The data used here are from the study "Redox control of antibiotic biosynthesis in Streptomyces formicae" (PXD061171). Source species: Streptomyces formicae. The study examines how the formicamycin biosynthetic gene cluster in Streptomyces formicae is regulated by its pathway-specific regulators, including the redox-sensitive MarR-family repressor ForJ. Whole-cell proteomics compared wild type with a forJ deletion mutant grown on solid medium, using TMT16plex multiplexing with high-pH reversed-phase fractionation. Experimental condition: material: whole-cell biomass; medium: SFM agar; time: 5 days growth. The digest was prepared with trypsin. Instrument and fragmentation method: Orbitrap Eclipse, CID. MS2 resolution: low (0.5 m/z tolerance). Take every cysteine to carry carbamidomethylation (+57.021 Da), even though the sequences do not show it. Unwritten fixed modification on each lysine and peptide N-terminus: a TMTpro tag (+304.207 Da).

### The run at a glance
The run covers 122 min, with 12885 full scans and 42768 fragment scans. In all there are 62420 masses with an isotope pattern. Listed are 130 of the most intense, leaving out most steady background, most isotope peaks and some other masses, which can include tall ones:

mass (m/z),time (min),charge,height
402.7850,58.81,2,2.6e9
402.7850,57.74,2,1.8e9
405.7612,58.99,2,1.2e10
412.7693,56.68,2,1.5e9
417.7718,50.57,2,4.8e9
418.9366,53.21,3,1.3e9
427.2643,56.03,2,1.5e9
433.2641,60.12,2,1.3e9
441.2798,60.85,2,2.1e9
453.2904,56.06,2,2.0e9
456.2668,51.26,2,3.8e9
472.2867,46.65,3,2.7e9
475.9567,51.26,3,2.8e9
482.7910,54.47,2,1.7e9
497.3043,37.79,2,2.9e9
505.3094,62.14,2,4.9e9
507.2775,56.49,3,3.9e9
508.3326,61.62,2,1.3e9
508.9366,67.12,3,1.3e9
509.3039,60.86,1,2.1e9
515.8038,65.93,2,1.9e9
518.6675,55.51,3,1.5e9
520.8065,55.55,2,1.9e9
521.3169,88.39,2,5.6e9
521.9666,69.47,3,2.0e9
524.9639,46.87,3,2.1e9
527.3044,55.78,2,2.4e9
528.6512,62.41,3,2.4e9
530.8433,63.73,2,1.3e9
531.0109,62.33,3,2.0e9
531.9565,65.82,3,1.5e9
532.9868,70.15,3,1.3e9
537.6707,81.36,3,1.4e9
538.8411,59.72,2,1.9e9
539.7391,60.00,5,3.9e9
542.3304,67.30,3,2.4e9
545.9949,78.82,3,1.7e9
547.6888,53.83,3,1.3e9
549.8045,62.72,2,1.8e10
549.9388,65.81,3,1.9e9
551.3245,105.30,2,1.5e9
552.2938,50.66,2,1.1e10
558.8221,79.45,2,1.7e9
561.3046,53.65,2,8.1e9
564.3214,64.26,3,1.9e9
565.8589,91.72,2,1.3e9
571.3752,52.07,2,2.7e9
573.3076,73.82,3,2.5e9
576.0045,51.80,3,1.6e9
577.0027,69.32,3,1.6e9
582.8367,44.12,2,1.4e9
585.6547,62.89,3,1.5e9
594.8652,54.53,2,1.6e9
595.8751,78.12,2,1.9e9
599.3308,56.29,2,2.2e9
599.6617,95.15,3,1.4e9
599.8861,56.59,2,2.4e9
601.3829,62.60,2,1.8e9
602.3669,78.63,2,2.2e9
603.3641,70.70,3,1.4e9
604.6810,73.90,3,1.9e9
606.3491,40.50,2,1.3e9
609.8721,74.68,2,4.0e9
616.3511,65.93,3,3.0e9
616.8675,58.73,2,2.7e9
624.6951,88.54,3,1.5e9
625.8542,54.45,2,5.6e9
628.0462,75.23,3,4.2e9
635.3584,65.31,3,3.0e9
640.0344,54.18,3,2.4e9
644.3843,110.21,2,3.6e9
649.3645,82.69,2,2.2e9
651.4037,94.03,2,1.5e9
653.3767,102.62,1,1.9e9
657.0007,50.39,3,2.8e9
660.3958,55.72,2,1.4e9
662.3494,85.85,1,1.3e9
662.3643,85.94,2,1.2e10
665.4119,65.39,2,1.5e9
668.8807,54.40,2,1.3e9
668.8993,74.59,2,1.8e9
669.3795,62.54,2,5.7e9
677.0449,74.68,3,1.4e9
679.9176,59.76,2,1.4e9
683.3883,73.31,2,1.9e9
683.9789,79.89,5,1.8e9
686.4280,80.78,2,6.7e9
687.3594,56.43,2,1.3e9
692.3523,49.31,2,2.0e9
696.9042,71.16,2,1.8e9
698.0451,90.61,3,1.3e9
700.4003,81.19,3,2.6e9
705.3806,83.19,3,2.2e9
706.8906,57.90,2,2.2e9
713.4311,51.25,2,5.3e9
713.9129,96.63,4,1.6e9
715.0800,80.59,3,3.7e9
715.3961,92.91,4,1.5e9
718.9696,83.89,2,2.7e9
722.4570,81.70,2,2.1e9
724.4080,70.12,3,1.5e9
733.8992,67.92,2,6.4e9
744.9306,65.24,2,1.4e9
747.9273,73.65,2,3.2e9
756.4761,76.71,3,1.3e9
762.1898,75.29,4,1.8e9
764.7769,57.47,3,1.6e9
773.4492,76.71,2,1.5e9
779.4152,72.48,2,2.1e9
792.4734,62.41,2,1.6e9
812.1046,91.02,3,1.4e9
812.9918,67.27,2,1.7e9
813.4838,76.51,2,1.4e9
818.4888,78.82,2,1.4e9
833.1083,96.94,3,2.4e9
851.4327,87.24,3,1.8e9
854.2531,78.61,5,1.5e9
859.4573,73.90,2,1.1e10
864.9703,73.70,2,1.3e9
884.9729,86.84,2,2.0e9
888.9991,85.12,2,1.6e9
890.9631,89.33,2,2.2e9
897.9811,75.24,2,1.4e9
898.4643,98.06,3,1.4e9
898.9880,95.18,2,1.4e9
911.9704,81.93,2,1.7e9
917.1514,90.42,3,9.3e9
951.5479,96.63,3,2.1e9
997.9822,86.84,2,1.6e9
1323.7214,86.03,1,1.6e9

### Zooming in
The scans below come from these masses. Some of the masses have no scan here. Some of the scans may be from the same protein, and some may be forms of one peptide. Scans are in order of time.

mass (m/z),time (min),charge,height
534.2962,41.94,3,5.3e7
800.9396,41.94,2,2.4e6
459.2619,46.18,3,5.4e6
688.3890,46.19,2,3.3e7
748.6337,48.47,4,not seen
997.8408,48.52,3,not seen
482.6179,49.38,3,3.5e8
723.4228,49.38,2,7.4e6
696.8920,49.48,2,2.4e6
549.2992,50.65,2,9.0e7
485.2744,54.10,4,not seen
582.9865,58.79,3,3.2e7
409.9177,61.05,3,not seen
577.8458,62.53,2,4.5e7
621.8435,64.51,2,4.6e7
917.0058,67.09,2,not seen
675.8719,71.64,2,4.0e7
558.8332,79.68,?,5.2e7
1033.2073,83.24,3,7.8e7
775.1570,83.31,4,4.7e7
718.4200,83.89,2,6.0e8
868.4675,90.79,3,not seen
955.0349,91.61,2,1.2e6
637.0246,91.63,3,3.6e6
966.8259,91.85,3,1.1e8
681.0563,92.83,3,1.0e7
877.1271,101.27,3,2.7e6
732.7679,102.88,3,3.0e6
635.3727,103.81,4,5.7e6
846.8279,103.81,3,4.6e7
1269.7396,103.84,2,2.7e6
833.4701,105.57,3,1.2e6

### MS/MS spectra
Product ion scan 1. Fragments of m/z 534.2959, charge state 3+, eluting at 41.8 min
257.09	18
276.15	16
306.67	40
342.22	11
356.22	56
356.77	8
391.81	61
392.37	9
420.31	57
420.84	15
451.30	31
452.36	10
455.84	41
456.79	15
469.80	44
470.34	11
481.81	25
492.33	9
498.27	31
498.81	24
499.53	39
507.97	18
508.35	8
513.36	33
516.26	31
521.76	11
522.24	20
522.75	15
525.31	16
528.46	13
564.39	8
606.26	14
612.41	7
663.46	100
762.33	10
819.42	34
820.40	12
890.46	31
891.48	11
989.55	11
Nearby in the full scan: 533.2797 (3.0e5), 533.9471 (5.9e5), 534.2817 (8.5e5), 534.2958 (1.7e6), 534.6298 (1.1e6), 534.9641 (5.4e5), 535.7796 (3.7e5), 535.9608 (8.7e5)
Marked peaks: 276.15 y2 +TR | 606.26 y5 +TND | 762.33 y7 +VG | 819.42 y8 +G | 890.46 y9 +A | 989.55 y10 +V | 513.36 b2 +AH | 257.09 b2²⁺ | 612.41 b3 +V | 306.67 b3²⁺ | 356.22 b4²⁺ +V | 391.81 b5²⁺ +A | 420.31 b6²⁺ +G | 469.80 b7²⁺ +V | 498.27 b8²⁺ +G | 663.46 b11²⁺ or y6 | 528.46 p-H2O³⁺ | 820.40 y8 13C | 891.48 y9 13C
Candidate peptides:
1. AHVVAGVGTNDTR 99%

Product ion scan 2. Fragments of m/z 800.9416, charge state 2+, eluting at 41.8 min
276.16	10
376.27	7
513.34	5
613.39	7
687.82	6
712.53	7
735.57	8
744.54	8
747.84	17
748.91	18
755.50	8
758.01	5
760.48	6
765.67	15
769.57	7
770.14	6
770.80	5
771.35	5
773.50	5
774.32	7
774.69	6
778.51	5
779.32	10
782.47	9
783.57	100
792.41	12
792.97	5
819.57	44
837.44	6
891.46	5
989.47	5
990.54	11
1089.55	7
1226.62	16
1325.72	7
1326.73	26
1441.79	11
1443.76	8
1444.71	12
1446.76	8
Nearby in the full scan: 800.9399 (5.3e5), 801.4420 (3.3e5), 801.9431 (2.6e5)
The same neutral mass as scan 1, in a different charge state and at about the same time. The peaks in common include scan 1's b2, y2, y8 and y10.
Marked peaks: 276.16 y2 +TR | 819.57 y8 | 989.47 y10 +VA | 613.39 y12²⁺ +HV | 376.27 b1 +A | 513.34 b2 +H | 782.47 b5 +VVA | 1325.72 b11
Candidate peptides:
1. AHVVAGVGTNDTR 90%

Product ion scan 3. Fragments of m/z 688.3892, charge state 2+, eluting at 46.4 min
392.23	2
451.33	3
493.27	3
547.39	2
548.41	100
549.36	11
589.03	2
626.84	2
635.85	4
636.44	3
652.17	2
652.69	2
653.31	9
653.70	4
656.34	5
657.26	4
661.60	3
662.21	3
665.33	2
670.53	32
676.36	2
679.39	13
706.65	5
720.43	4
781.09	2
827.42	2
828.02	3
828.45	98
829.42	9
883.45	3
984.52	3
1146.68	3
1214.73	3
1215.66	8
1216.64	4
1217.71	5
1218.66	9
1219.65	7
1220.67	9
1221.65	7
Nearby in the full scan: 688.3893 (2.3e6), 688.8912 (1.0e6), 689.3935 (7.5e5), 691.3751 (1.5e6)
Marked peaks: 451.33 y1 +K | 548.41 y2 +P | 720.43 y4 +GD | 883.45 y5 +Y | 984.52 y6 +T | 392.23 b1 +S | 493.27 b2 +T | 656.34 b3 +Y | 828.45 b5 +GD | 679.39 p-H2O²⁺ | 549.36 y2 13C | 829.42 b5 13C
Candidate peptides:
1. STYGDPK 99%

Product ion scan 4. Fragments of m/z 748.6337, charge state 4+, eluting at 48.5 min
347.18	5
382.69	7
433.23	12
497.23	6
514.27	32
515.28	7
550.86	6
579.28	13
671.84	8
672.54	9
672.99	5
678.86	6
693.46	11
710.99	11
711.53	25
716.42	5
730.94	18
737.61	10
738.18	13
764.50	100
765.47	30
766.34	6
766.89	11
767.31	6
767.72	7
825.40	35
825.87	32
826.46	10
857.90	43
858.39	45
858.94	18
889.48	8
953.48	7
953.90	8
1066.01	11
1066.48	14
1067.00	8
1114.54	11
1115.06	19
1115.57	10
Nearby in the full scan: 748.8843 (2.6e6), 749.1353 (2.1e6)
Marked peaks: 514.27 y5 | 825.40 y15²⁺ | 550.86 y15³⁺ | 953.90 y17²⁺ +QQ | 678.86 y18³⁺ +Q | 1066.48 y19²⁺ +P | 1114.54 y20²⁺ +P | 767.31 y21³⁺ +A | 433.23 b1 +Q | 693.46 b3 +PY | 764.50 b4 +A | 497.23 y5-NH3 | 515.28 y5 13C | 765.47 b4 13C
Candidate peptides:
1. QPYAPPQQQPQQPGPRPYDQGPGR 90%

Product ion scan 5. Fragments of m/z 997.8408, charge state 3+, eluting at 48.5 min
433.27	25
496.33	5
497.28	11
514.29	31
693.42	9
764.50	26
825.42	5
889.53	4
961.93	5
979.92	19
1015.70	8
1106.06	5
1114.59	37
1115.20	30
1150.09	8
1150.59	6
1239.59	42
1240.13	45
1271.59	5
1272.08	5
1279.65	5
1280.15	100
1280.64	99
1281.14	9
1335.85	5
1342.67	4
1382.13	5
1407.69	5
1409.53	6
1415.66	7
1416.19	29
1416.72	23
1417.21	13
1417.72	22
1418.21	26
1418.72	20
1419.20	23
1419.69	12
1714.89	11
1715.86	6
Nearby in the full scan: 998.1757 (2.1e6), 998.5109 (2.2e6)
Same neutral mass as scan 4, in a different charge state and at about the same time. Recurring here: that scan's b1, b3, b4, y5, y15²⁺ and y20²⁺.
Marked peaks: 514.29 y5 | 825.42 y15²⁺ | 1114.59 y20²⁺ | 1150.09 y21²⁺ +A | 1280.15 y23²⁺ +PY | 433.27 b1 +Q | 693.42 b3 +PY | 764.50 b4 +A | 1342.67 b9 | 1239.59 b19²⁺ | 1409.53 b23²⁺ | 496.33 y5-H2O | 497.28 y5-NH3 | 1279.65 y12-NH3 | 1407.69 y13-NH3
Candidate peptides:
1. QPYAPPQQQPQQPGPRPYDQGPGR 90%

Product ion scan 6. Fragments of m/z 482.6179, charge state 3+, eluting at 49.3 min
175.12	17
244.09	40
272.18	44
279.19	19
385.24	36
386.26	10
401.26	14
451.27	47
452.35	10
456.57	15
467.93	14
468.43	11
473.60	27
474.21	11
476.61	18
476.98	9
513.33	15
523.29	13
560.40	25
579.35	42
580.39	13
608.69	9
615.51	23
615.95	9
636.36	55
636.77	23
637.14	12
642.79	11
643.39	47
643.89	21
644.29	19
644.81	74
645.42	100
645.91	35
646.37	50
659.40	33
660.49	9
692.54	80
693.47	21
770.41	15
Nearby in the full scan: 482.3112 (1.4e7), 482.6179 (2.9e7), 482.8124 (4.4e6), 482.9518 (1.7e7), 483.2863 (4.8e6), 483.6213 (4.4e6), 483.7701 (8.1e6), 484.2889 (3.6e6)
Marked peaks: 175.12 y1 +R | 401.26 y3 +PE | 279.19 y4²⁺ +R | 560.40 b3 +IAA | 659.40 b4 +V | 523.29 b7²⁺ +TER | 636.36 b9²⁺ +PE | 476.98 p-H2O³⁺ | 660.49 b4 13C
Candidate peptides:
1. IAAVTERPER 99%

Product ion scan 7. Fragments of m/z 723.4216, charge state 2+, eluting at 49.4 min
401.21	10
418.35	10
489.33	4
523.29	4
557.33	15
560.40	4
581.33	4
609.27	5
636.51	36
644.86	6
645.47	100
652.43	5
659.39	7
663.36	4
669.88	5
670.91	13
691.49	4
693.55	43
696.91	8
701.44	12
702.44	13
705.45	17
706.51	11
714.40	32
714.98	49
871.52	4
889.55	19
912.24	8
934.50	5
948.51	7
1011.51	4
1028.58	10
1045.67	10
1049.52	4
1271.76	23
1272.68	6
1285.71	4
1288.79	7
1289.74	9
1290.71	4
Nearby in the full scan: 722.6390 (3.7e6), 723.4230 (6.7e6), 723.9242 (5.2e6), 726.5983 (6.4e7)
Same neutral mass as scan 6, at another charge and at about the same time. Recurring here: scan 6's b3, b4, b9²⁺ and y3.
Marked peaks: 401.21 y3 +PER | 557.33 y4 +R | 1028.58 y9 | 418.35 b1 +I | 489.33 b2 +A | 560.40 b3 +A | 659.39 b4 +V | 889.55 b6 +TE | 1045.67 b7 +R | 1271.76 b9 +PE | 636.51 b9²⁺ | 1011.51 y9-NH3 | 871.52 b6-H2O | 714.40 p-H2O²⁺ | 1272.68 b9 13C
Candidate peptides:
1. IAAVTERPER 99%

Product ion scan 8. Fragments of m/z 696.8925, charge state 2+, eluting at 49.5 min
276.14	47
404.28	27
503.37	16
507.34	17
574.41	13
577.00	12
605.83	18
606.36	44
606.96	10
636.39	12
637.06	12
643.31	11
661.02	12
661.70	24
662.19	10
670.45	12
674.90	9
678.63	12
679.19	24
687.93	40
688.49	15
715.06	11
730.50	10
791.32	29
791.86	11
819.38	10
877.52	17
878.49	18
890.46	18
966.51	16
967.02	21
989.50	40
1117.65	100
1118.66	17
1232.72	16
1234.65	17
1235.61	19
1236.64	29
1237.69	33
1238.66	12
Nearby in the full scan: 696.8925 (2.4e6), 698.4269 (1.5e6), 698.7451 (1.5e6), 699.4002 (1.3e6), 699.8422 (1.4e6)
Relative to scan 1, the neutral mass is about 208.10 Da lighter. Shared peaks include scan 1's y2, y5, y8, y9 and y10. Shifted by that mass: scan 1's b3 to 404.28 (b1 here).
Marked peaks: 276.14 y2 +TR | 606.36 y5 +TND | 819.38 y8 +GVG | 890.46 y9 +A | 989.50 y10 +V | 404.28 b1 +V | 503.37 b2 +V | 574.41 b3 +A | 730.50 b5 +GV | 1117.65 b9 | 687.93 p-H2O²⁺ | 1118.66 b9 13C
Candidate peptides:
1. VVAGVGTNDTR 99%

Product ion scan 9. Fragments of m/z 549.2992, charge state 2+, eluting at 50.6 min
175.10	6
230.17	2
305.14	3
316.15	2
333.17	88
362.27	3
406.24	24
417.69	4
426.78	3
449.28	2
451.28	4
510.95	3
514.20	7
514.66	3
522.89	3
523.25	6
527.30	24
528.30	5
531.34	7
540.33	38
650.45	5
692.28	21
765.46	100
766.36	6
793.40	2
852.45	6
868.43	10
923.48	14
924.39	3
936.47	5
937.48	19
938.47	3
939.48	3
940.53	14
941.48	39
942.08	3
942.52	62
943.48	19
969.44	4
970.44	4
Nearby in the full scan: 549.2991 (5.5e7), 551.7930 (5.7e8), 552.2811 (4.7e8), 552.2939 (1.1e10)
Marked peaks: 175.10 y1 +R | 333.17 y3 +SA | 692.28 y6 +PFD | 406.24 b1 +T | 650.45 b3 +PF | 765.46 b4 +D | 852.45 b5 +S | 923.48 b6 +A | 316.15 y3-NH3 | 540.33 p-H2O²⁺ | 766.36 b4 13C | 924.39 b6 13C
Candidate peptides:
1. TPFDSAR 95%

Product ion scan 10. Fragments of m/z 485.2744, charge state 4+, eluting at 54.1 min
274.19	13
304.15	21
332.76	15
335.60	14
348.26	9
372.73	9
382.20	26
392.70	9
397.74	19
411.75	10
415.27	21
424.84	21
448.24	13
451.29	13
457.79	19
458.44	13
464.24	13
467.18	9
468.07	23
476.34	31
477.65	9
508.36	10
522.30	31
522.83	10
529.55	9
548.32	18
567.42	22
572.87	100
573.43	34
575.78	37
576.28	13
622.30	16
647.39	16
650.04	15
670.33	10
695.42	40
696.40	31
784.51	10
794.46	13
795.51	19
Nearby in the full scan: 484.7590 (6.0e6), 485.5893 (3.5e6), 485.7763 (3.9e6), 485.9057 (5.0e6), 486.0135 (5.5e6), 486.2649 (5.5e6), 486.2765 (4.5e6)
Marked peaks: 451.29 y1 +K | 548.32 b2 +EN | 508.36 y2 or y7²⁺ | 695.42 b3 or y10²⁺
Candidate peptides:
1. ENFQVHADALGK as its M+1 isotope 35%

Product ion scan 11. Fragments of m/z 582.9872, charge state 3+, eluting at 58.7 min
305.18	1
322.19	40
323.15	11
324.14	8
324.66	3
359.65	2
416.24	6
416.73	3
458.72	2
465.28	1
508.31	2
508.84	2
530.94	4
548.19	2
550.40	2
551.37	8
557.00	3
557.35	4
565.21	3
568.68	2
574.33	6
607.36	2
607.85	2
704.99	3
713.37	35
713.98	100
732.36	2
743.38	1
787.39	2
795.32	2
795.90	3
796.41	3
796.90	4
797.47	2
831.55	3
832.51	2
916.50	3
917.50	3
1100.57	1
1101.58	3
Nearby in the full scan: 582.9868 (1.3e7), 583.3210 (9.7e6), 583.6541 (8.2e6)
Marked peaks: 322.19 y2 +FR | 732.36 y6 | 916.50 y8 +PS | 1100.57 y10 +AI | 831.55 b5 | 416.24 b5²⁺ | 557.00 b8²⁺ +PSP | 607.36 b9²⁺ +T | 713.37 b11²⁺ +PD
Candidate peptides:
1. RADAIPSPTPDFR 99%

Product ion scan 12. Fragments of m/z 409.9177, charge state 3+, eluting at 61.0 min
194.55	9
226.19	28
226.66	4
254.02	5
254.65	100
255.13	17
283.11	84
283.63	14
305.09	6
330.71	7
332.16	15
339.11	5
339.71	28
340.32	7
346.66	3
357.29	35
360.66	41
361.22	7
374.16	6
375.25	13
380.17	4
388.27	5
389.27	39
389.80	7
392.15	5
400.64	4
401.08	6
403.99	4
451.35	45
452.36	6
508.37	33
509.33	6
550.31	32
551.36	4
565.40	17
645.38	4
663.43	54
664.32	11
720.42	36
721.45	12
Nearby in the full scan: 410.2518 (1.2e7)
Marked peaks: 451.35 y1 +K | 226.19 y1²⁺ | 508.37 y2 +G | 255.13 y2²⁺ | 720.42 b5 | 360.66 b5²⁺ | 389.27 b6²⁺ +G | 550.31 a3 | 452.36 y1 13C | 509.33 y2 13C
Candidate peptides:
1. AMAAAGK 85%

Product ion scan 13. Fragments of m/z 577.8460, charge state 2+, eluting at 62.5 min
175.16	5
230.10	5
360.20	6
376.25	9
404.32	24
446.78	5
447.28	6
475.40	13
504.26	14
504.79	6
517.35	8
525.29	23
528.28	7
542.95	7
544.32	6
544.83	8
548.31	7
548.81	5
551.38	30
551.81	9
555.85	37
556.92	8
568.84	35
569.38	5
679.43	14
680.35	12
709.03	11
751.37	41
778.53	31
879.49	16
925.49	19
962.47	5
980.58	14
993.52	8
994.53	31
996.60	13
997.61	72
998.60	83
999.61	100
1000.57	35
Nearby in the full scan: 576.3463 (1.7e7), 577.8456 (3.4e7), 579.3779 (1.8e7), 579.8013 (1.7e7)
Marked peaks: 175.16 y1 +R | 680.35 y6 | 751.37 y7 +A | 404.32 b1 +V | 475.40 b2 +A | 679.43 b4 +GF | 778.53 b5 +V | 879.49 b6 +T | 980.58 b7 +T | 360.20 y3-NH3 | 962.47 b7-H2O | 376.25 a1 | 447.28 a2 | 504.26 a3 | 568.84 p-H2O²⁺
Candidate peptides:
1. VAGFVTTR 99%

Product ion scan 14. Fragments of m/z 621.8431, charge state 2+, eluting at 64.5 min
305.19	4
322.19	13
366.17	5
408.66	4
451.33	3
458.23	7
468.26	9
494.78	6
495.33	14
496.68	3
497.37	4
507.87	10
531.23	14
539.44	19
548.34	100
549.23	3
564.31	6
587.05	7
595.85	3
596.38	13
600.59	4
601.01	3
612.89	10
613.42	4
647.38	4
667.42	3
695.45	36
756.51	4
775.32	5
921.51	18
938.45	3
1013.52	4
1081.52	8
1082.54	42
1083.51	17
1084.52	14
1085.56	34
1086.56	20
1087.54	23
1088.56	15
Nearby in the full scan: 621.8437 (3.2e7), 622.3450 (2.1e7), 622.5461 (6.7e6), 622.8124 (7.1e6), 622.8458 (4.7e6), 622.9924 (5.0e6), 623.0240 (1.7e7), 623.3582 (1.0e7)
Marked peaks: 322.19 y2 +RF | 451.33 y3 +E | 548.34 y4 +P | 647.38 y5 +V | 468.26 b1 +Y | 596.38 b2 +Q | 695.45 b3 +V | 921.51 b5 +PE | 539.44 b6²⁺ +R | 305.19 y2-NH3 | 531.23 y4-NH3 | 667.42 a3 | 612.89 p-H2O²⁺ | 549.23 y4 13C
Candidate peptides:
1. YQVPERF 99%

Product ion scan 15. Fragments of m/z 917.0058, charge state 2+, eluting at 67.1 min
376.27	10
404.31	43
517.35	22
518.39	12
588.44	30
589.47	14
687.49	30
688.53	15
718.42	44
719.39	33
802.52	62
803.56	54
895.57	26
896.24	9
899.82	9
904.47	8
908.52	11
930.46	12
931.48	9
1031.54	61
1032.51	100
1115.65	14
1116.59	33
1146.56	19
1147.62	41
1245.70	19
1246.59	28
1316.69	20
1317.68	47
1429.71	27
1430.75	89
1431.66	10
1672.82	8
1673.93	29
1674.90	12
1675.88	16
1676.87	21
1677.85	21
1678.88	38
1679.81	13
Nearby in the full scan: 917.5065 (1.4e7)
Marked peaks: 718.42 y8 | 930.46 y10 +PD | 1031.54 y11 +T | 1146.56 y12 +D | 1245.70 y13 +V | 1316.69 y14 +A | 1429.71 y15 +L | 517.35 b2 +VL | 588.44 b3 +A | 687.49 b4 +V | 802.52 b5 +D | 1115.65 b8 +TPD | 376.27 a1 | 404.31 b1 or y4 | 589.47 b3 13C | 688.53 b4 13C | 931.48 y10 13C
Candidate peptides:
1. VLAVDTPDVSAGGTAR 99%

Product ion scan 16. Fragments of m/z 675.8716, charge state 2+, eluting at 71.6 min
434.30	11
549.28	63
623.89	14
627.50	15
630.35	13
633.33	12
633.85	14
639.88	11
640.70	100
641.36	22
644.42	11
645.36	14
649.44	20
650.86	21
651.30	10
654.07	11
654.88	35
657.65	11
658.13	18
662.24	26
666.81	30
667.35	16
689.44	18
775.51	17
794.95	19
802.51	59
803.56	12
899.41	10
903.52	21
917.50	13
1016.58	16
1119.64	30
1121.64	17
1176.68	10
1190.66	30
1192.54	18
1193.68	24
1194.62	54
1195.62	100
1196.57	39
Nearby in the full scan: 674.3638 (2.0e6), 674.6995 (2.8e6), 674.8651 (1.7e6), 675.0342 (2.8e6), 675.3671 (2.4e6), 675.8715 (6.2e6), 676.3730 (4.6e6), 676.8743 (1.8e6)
Marked peaks: 689.44 y5 | 802.51 y6 +L | 917.50 y7 +D | 434.30 b1 +E | 549.28 b2 +D | 662.24 b3 +L | 775.51 b4 +L | 903.52 b5 +Q | 1016.58 b6 +L | 1176.68 b7 +C | 644.42 b3-H2O | 666.81 p-H2O²⁺ | 803.56 y6 13C
Candidate peptides:
1. EDLLQLCR 99%

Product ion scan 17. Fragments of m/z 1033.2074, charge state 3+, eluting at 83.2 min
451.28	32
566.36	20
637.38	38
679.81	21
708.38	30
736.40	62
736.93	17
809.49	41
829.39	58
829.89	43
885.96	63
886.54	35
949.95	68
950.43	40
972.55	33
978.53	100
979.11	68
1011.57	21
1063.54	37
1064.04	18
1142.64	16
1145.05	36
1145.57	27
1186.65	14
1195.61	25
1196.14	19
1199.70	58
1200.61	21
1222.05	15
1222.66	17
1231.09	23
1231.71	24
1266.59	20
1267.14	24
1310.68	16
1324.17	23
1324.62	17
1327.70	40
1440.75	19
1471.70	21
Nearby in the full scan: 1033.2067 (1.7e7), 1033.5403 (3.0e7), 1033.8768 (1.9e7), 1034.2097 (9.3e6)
Marked peaks: 451.28 y1 +K | 566.36 y2 +D | 637.38 y3 +A | 708.38 y4 +A | 809.49 y5 +T | 972.55 y6 +Y | 1142.64 y8 +IG | 1199.70 y9 +G | 1327.70 y10 +Q | 1440.75 y11 +I | 679.81 b10²⁺ | 1471.70 b11 +L | 736.40 b11²⁺ | 829.39 b12²⁺ +W | 885.96 b13²⁺ +I | 949.95 b14²⁺ +Q | 978.53 b15²⁺ +G | 1063.54 b17²⁺ +IG | 1145.05 b18²⁺ +Y | 1195.61 b19²⁺ +T | 1231.09 b20²⁺ +A | 1266.59 b21²⁺ +A | 1324.17 b22²⁺ +D | 1011.57 y7-H2O | 1310.68 y10-NH3 | 1186.65 b19-H2O²⁺ | 1222.05 b20-H2O²⁺ | 1200.61 y9 13C
Candidate peptides:
1. SGNVHTVDDELWIQGIGYTAADK 99%

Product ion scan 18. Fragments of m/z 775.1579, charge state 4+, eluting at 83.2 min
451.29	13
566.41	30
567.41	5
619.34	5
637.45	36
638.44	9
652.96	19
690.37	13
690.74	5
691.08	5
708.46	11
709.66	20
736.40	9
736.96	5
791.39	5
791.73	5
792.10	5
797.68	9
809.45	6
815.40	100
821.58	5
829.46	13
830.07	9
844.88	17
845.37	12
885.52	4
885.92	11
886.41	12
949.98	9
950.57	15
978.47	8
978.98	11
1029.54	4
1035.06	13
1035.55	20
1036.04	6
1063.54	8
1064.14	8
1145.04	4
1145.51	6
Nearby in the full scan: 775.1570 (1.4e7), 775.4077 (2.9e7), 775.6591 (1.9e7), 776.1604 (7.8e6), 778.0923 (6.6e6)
The same neutral mass as scan 17, in a different charge state and at about the same time. Recurring here: that scan's b15²⁺, b17²⁺, b18²⁺, y1, y2, y3, y4 and y5.
Marked peaks: 451.29 y1 +K | 566.41 y2 +D | 637.45 y3 +A | 708.46 y4 +A | 809.45 y5 +T | 1029.54 y7 +GY | 736.40 b11²⁺ | 829.46 b12²⁺ +W | 886.41 b13²⁺ +I | 949.98 b14²⁺ +Q | 978.98 b15²⁺ +G | 1035.06 b16²⁺ +I | 1063.54 b17²⁺ +G | 1145.04 b18²⁺ +Y | 619.34 y3-H2O | 690.37 y4-H2O | 567.41 y2 13C | 638.44 y3 13C
Candidate peptides:
1. SGNVHTVDDELWIQGIGYTAADK 99%

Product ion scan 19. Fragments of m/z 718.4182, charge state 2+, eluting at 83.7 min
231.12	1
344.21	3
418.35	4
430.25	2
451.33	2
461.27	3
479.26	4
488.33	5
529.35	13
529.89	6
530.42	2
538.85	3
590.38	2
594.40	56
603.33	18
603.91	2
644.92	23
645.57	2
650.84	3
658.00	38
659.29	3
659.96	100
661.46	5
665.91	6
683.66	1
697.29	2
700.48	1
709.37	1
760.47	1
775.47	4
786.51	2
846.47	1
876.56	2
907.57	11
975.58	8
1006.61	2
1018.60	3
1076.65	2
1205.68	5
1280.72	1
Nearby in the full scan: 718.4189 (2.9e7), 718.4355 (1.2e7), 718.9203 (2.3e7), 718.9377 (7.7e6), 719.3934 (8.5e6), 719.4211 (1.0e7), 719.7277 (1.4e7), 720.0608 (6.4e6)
Marked peaks: 461.27 y4 | 1018.60 y11 | 418.35 b1 +I | 590.38 b3 +TA | 876.56 b7 | 975.58 b8 +V | 1076.65 b9 +T | 1205.68 b10 +E
Candidate peptides:
1. ITAAGGTVTELV 90%

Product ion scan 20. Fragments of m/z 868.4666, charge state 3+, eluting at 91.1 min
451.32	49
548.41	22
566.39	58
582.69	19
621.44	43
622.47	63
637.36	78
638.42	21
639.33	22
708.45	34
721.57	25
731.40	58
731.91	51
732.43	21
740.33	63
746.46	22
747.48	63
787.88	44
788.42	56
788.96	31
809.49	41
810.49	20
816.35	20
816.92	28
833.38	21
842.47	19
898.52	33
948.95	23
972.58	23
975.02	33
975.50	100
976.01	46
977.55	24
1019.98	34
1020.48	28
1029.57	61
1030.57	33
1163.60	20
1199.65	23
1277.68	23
Compared with scan 17, this peptide measures about 494.22 Da lighter. Shared peaks include that scan's y1, y2, y3, y4, y5, y6 and y9. Moved by the same mass, divided by the ion's charge: that scan's b11 to 977.55 (b6 here), b15²⁺ to 731.40 (b10²⁺ here), b17²⁺ to 816.92 (b12²⁺ here), b19²⁺ to 948.95 (b14²⁺ here), b21²⁺ to 1019.98 (b16²⁺ here).
Marked peaks: 451.32 y1 +K | 566.39 y2 +D | 637.36 y3 +A | 708.45 y4 +A | 809.49 y5 +T | 972.58 y6 +Y | 1029.57 y7 +G | 1199.65 y9 +GI | 977.55 b6 | 1163.60 b7 +W | 731.40 b10²⁺ +IQG | 788.42 b11²⁺ +I | 816.92 b12²⁺ +G | 948.95 b14²⁺ +YT | 1019.98 b16²⁺ +AA | 548.41 y2-H2O | 975.02 b15-H2O²⁺ | 638.42 y3 13C | 810.49 y5 13C | 1030.57 y7 13C
Candidate peptides:
1. TVDDELWIQGIGYTAADK 99%

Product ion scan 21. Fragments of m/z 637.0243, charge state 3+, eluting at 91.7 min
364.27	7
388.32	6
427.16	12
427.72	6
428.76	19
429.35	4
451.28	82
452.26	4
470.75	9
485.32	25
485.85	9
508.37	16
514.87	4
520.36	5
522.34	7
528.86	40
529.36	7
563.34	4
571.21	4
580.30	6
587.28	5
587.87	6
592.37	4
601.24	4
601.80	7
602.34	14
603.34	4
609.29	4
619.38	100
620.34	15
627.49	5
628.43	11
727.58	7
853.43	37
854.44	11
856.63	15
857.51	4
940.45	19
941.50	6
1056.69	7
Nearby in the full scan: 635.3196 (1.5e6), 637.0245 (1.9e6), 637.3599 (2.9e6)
Marked peaks: 853.43 y7 | 427.16 y7²⁺ | 940.45 y8 +S | 470.75 y8²⁺ | 628.43 b3 +LPL | 727.58 b4 +V | 856.63 b5 +E | 428.76 b5²⁺ | 485.32 b6²⁺ +L | 1056.69 b7 +S | 528.86 b7²⁺ | 609.29 y5-H2O | 854.44 y7 13C | 857.51 b5 13C | 941.50 y8 13C
Candidate peptides:
1. LPLVELSPEETHQL 99%

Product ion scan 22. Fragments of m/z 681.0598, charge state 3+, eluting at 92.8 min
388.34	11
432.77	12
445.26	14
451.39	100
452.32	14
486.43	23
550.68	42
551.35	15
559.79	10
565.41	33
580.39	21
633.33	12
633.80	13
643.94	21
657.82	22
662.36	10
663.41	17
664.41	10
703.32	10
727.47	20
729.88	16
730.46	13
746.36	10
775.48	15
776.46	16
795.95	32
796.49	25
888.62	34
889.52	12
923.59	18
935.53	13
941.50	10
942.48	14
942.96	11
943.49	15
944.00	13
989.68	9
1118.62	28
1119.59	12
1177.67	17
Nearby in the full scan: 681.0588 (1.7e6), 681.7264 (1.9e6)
Marked peaks: no assignments
Candidate peptides: no peptide assigned

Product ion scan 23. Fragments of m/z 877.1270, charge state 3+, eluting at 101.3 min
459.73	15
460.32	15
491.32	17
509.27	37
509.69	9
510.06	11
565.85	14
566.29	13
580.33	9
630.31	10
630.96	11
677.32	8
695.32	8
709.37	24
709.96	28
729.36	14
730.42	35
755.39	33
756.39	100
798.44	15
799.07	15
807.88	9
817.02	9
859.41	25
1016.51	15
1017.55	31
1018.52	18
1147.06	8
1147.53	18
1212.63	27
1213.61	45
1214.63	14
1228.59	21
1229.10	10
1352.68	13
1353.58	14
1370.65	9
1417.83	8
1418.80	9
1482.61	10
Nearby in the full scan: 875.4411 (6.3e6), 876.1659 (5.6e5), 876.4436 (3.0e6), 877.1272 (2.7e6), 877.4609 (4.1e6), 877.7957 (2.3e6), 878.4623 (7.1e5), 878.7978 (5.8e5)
Marked peaks: 580.33 y4 | 1016.51 y7 +SYW | 1212.63 y9 +PV | 1370.65 y11 +GT | 491.32 b2 +SV | 1017.55 b7 | 1417.83 b11 | 709.37 b11²⁺ | 807.88 b13²⁺ +PV | 1147.06 b18²⁺ | 1228.59 b19²⁺ +Y | 1352.68 y11-H2O | 730.42 b4-H2O | 1018.52 b7 13C
Candidate peptides:
1. SVPCLGVLEGTPVSYWEIYR 90%

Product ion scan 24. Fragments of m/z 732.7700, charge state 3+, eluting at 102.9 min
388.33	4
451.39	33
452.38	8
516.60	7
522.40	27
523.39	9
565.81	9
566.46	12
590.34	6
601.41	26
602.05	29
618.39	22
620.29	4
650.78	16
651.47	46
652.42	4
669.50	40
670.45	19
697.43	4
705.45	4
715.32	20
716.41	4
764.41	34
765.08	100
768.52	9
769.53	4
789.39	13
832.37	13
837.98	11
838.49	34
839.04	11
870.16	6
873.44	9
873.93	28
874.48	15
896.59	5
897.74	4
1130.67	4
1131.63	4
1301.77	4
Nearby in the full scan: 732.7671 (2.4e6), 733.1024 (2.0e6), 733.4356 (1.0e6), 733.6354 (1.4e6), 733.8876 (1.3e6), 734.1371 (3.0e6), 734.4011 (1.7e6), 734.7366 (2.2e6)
Marked peaks: 451.39 y1 +K | 522.40 y2 +A | 669.50 y3 +F | 768.52 y4 +V | 896.59 y5 +Q | 697.43 y10²⁺ | 1130.67 b7 | 565.81 b7²⁺ | 601.41 b8²⁺ +A | 650.78 b9²⁺ +V | 715.32 b10²⁺ +Q | 764.41 b11²⁺ +V | 837.98 b12²⁺ +F | 873.93 b13²⁺ +A | 452.38 y1 13C | 523.39 y2 13C | 670.45 y3 13C | 769.53 y4 13C
Candidate peptides:
1. EQQIIDVAVQVFAK 99%

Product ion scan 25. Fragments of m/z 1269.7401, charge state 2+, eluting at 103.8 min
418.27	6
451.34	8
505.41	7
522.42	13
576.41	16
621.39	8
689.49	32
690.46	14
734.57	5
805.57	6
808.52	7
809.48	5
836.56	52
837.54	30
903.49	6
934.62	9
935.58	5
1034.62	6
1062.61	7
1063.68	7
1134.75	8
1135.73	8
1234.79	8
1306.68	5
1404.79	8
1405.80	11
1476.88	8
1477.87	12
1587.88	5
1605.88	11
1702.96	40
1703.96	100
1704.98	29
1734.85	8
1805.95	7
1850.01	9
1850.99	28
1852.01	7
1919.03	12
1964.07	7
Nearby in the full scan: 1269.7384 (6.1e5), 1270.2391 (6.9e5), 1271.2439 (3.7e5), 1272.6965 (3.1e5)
Marked peaks: 451.34 y1 +K | 522.42 y2 +A | 621.39 y3 +V | 734.57 y4 +L | 805.57 y5 +A | 934.62 y6 +E | 1134.75 y8 +TV | 1476.88 y12 | 1605.88 y13 +E | 1702.96 y14 +P | 1850.01 y15 +F | 418.27 b1 +L | 576.41 b3 +SA | 689.49 b4 +L | 836.56 b5 +F | 1062.61 b7 +PE | 1404.79 b11 | 1587.88 y13-H2O | 808.52 a5 | 1034.62 a7 | 1477.87 a12 | 690.46 b4 13C | 837.54 b5 13C | 935.58 y6 13C
Candidate peptides:
1. LSALFPEGGEVTVEALVAK 99%

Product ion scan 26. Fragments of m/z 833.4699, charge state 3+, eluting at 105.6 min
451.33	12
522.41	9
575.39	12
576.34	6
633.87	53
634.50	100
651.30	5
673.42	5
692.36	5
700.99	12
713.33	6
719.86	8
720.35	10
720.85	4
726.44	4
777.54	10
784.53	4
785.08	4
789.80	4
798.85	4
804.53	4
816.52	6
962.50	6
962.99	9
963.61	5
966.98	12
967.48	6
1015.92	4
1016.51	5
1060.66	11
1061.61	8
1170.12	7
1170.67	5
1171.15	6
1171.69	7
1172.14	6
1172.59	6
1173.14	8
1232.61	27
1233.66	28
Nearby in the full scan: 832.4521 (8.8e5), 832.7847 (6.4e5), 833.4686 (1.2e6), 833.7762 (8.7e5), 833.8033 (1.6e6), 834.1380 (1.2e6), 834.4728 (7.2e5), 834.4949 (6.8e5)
Marked peaks: 575.39 y4 | 633.87 y10²⁺ | 720.35 y12²⁺ +GD | 777.54 y13²⁺ +D | 816.52 b5 | 1060.66 b7 +ED | 1232.61 b9 +GD | 962.99 b15²⁺ | 673.42 y5-NH3 | 576.34 y4 13C | 1061.61 b7 13C
Candidate peptides:
1. VLSLVEDGDPLPLRDWLTR 90%

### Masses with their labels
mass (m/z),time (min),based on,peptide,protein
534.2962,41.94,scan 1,AHVVAGVGTNDTR,dapA
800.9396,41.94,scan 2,AHVVAGVGTNDTR,dapA
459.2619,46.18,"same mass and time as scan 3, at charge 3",STYGDPK,"Vitamin B12 ABC transporter, B12-binding component BtuF (A0A291QAK3)"
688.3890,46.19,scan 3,STYGDPK,"Vitamin B12 ABC transporter, B12-binding component BtuF (A0A291QAK3)"
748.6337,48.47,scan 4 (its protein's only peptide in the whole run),QPYAPPQQQPQQPGPRPYDQGPGR,Multi-component regulatory system-7 (A0A291QGX5) (rests on one peptide)
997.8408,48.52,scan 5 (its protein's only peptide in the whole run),QPYAPPQQQPQQPGPRPYDQGPGR,Multi-component regulatory system-7 (A0A291QGX5) (rests on one peptide)
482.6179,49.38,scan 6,IAAVTERPER,"3-hydroxybutyryl-CoA dehydrogenase, 3-hydroxyacyl-CoA dehydrogenase (A0A291QFE2)"
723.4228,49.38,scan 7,IAAVTERPER,"3-hydroxybutyryl-CoA dehydrogenase, 3-hydroxyacyl-CoA dehydrogenase (A0A291QFE2)"
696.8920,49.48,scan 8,VVAGVGTNDTR,dapA
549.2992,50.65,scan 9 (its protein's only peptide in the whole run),TPFDSAR,Xylose isomerase-like TIM barrel domain-containing protein (A0A291QKC0) (rests on one peptide)
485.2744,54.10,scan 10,ENFQVHADALGK as its M+1 isotope (only a guess),"Vitamin B12 ABC transporter, B12-binding component BtuF (A0A291QAK3), if the peptide is right"
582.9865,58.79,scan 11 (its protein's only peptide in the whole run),RADAIPSPTPDFR,"Regulatory, ligand-binding protein related to C-terminal domains of K+ channels (A0A291QLS8) (rests on one peptide)"
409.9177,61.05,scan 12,AMAAAGK,Polyphosphate glucokinase (A0A291QF66)
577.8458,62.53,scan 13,VAGFVTTR,"3-hydroxybutyryl-CoA dehydrogenase, 3-hydroxyacyl-CoA dehydrogenase (A0A291QFE2)"
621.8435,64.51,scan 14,YQVPERF,rplO
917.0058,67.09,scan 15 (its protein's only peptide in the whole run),VLAVDTPDVSAGGTAR,Uncharacterized protein (A0A291Q100) (rests on one peptide)
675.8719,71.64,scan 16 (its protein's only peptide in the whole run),EDLLQLCR,"Transcriptional regulator, TetR family (A0A291QGX2) (rests on one peptide)"
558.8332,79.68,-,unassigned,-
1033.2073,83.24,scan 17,SGNVHTVDDELWIQGIGYTAADK,"Vitamin B12 ABC transporter, B12-binding component BtuF (A0A291QAK3)"
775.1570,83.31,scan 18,SGNVHTVDDELWIQGIGYTAADK,"Vitamin B12 ABC transporter, B12-binding component BtuF (A0A291QAK3)"
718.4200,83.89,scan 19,ITAAGGTVTELV,rplO
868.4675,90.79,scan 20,TVDDELWIQGIGYTAADK,"Vitamin B12 ABC transporter, B12-binding component BtuF (A0A291QAK3)"
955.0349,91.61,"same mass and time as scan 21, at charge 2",LPLVELSPEETHQL,dapA
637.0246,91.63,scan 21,LPLVELSPEETHQL,dapA
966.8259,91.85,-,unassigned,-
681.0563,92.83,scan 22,unassigned,-
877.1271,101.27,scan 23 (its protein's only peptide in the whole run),SVPCLGVLEGTPVSYWEIYR,Lysine N-acyltransferase MbtK (A0A291QHF2) (rests on one peptide)
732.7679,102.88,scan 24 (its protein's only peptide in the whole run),EQQIIDVAVQVFAK,"Transcriptional regulator, TetR family (A0A291Q8L0) (rests on one peptide)"
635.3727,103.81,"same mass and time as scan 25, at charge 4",LSALFPEGGEVTVEALVAK,rplO
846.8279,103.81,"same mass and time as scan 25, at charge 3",LSALFPEGGEVTVEALVAK,rplO
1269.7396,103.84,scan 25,LSALFPEGGEVTVEALVAK,rplO
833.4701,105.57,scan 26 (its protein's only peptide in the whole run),VLSLVEDGDPLPLRDWLTR,Uncharacterized protein (A0A291QBB4) (rests on one peptide)

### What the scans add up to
- Scans 1, 2, 8 and 21: 3 peptides of 4-hydroxy-tetrahydrodipicolinate synthase (dapA, A0A291QGG1). These scans cover residues 80-92 and 275-288 of its 299 residues.
- Scans 3, 17, 18 and 20: 3 peptides of Vitamin B12 ABC transporter, B12-binding component BtuF (KY5_3634, A0A291QAK3). These scans cover residues 265-271 and 292-314 of its 331 residues. Scan 10 may belong here too.
- Scans 6, 7 and 13: 2 peptides of 3-hydroxybutyryl-CoA dehydrogenase, 3-hydroxyacyl-CoA dehydrogenase (KY5_5502, A0A291QFE2). These scans cover residues 125-134 and 184-191 of its 282 residues.
- Scans 14, 19 and 25: 3 peptides of Large ribosomal subunit protein uL15 (rplO, A0A291QDY6). These scans cover residues 47-53, 86-104 and 140-151 of its 151 residues.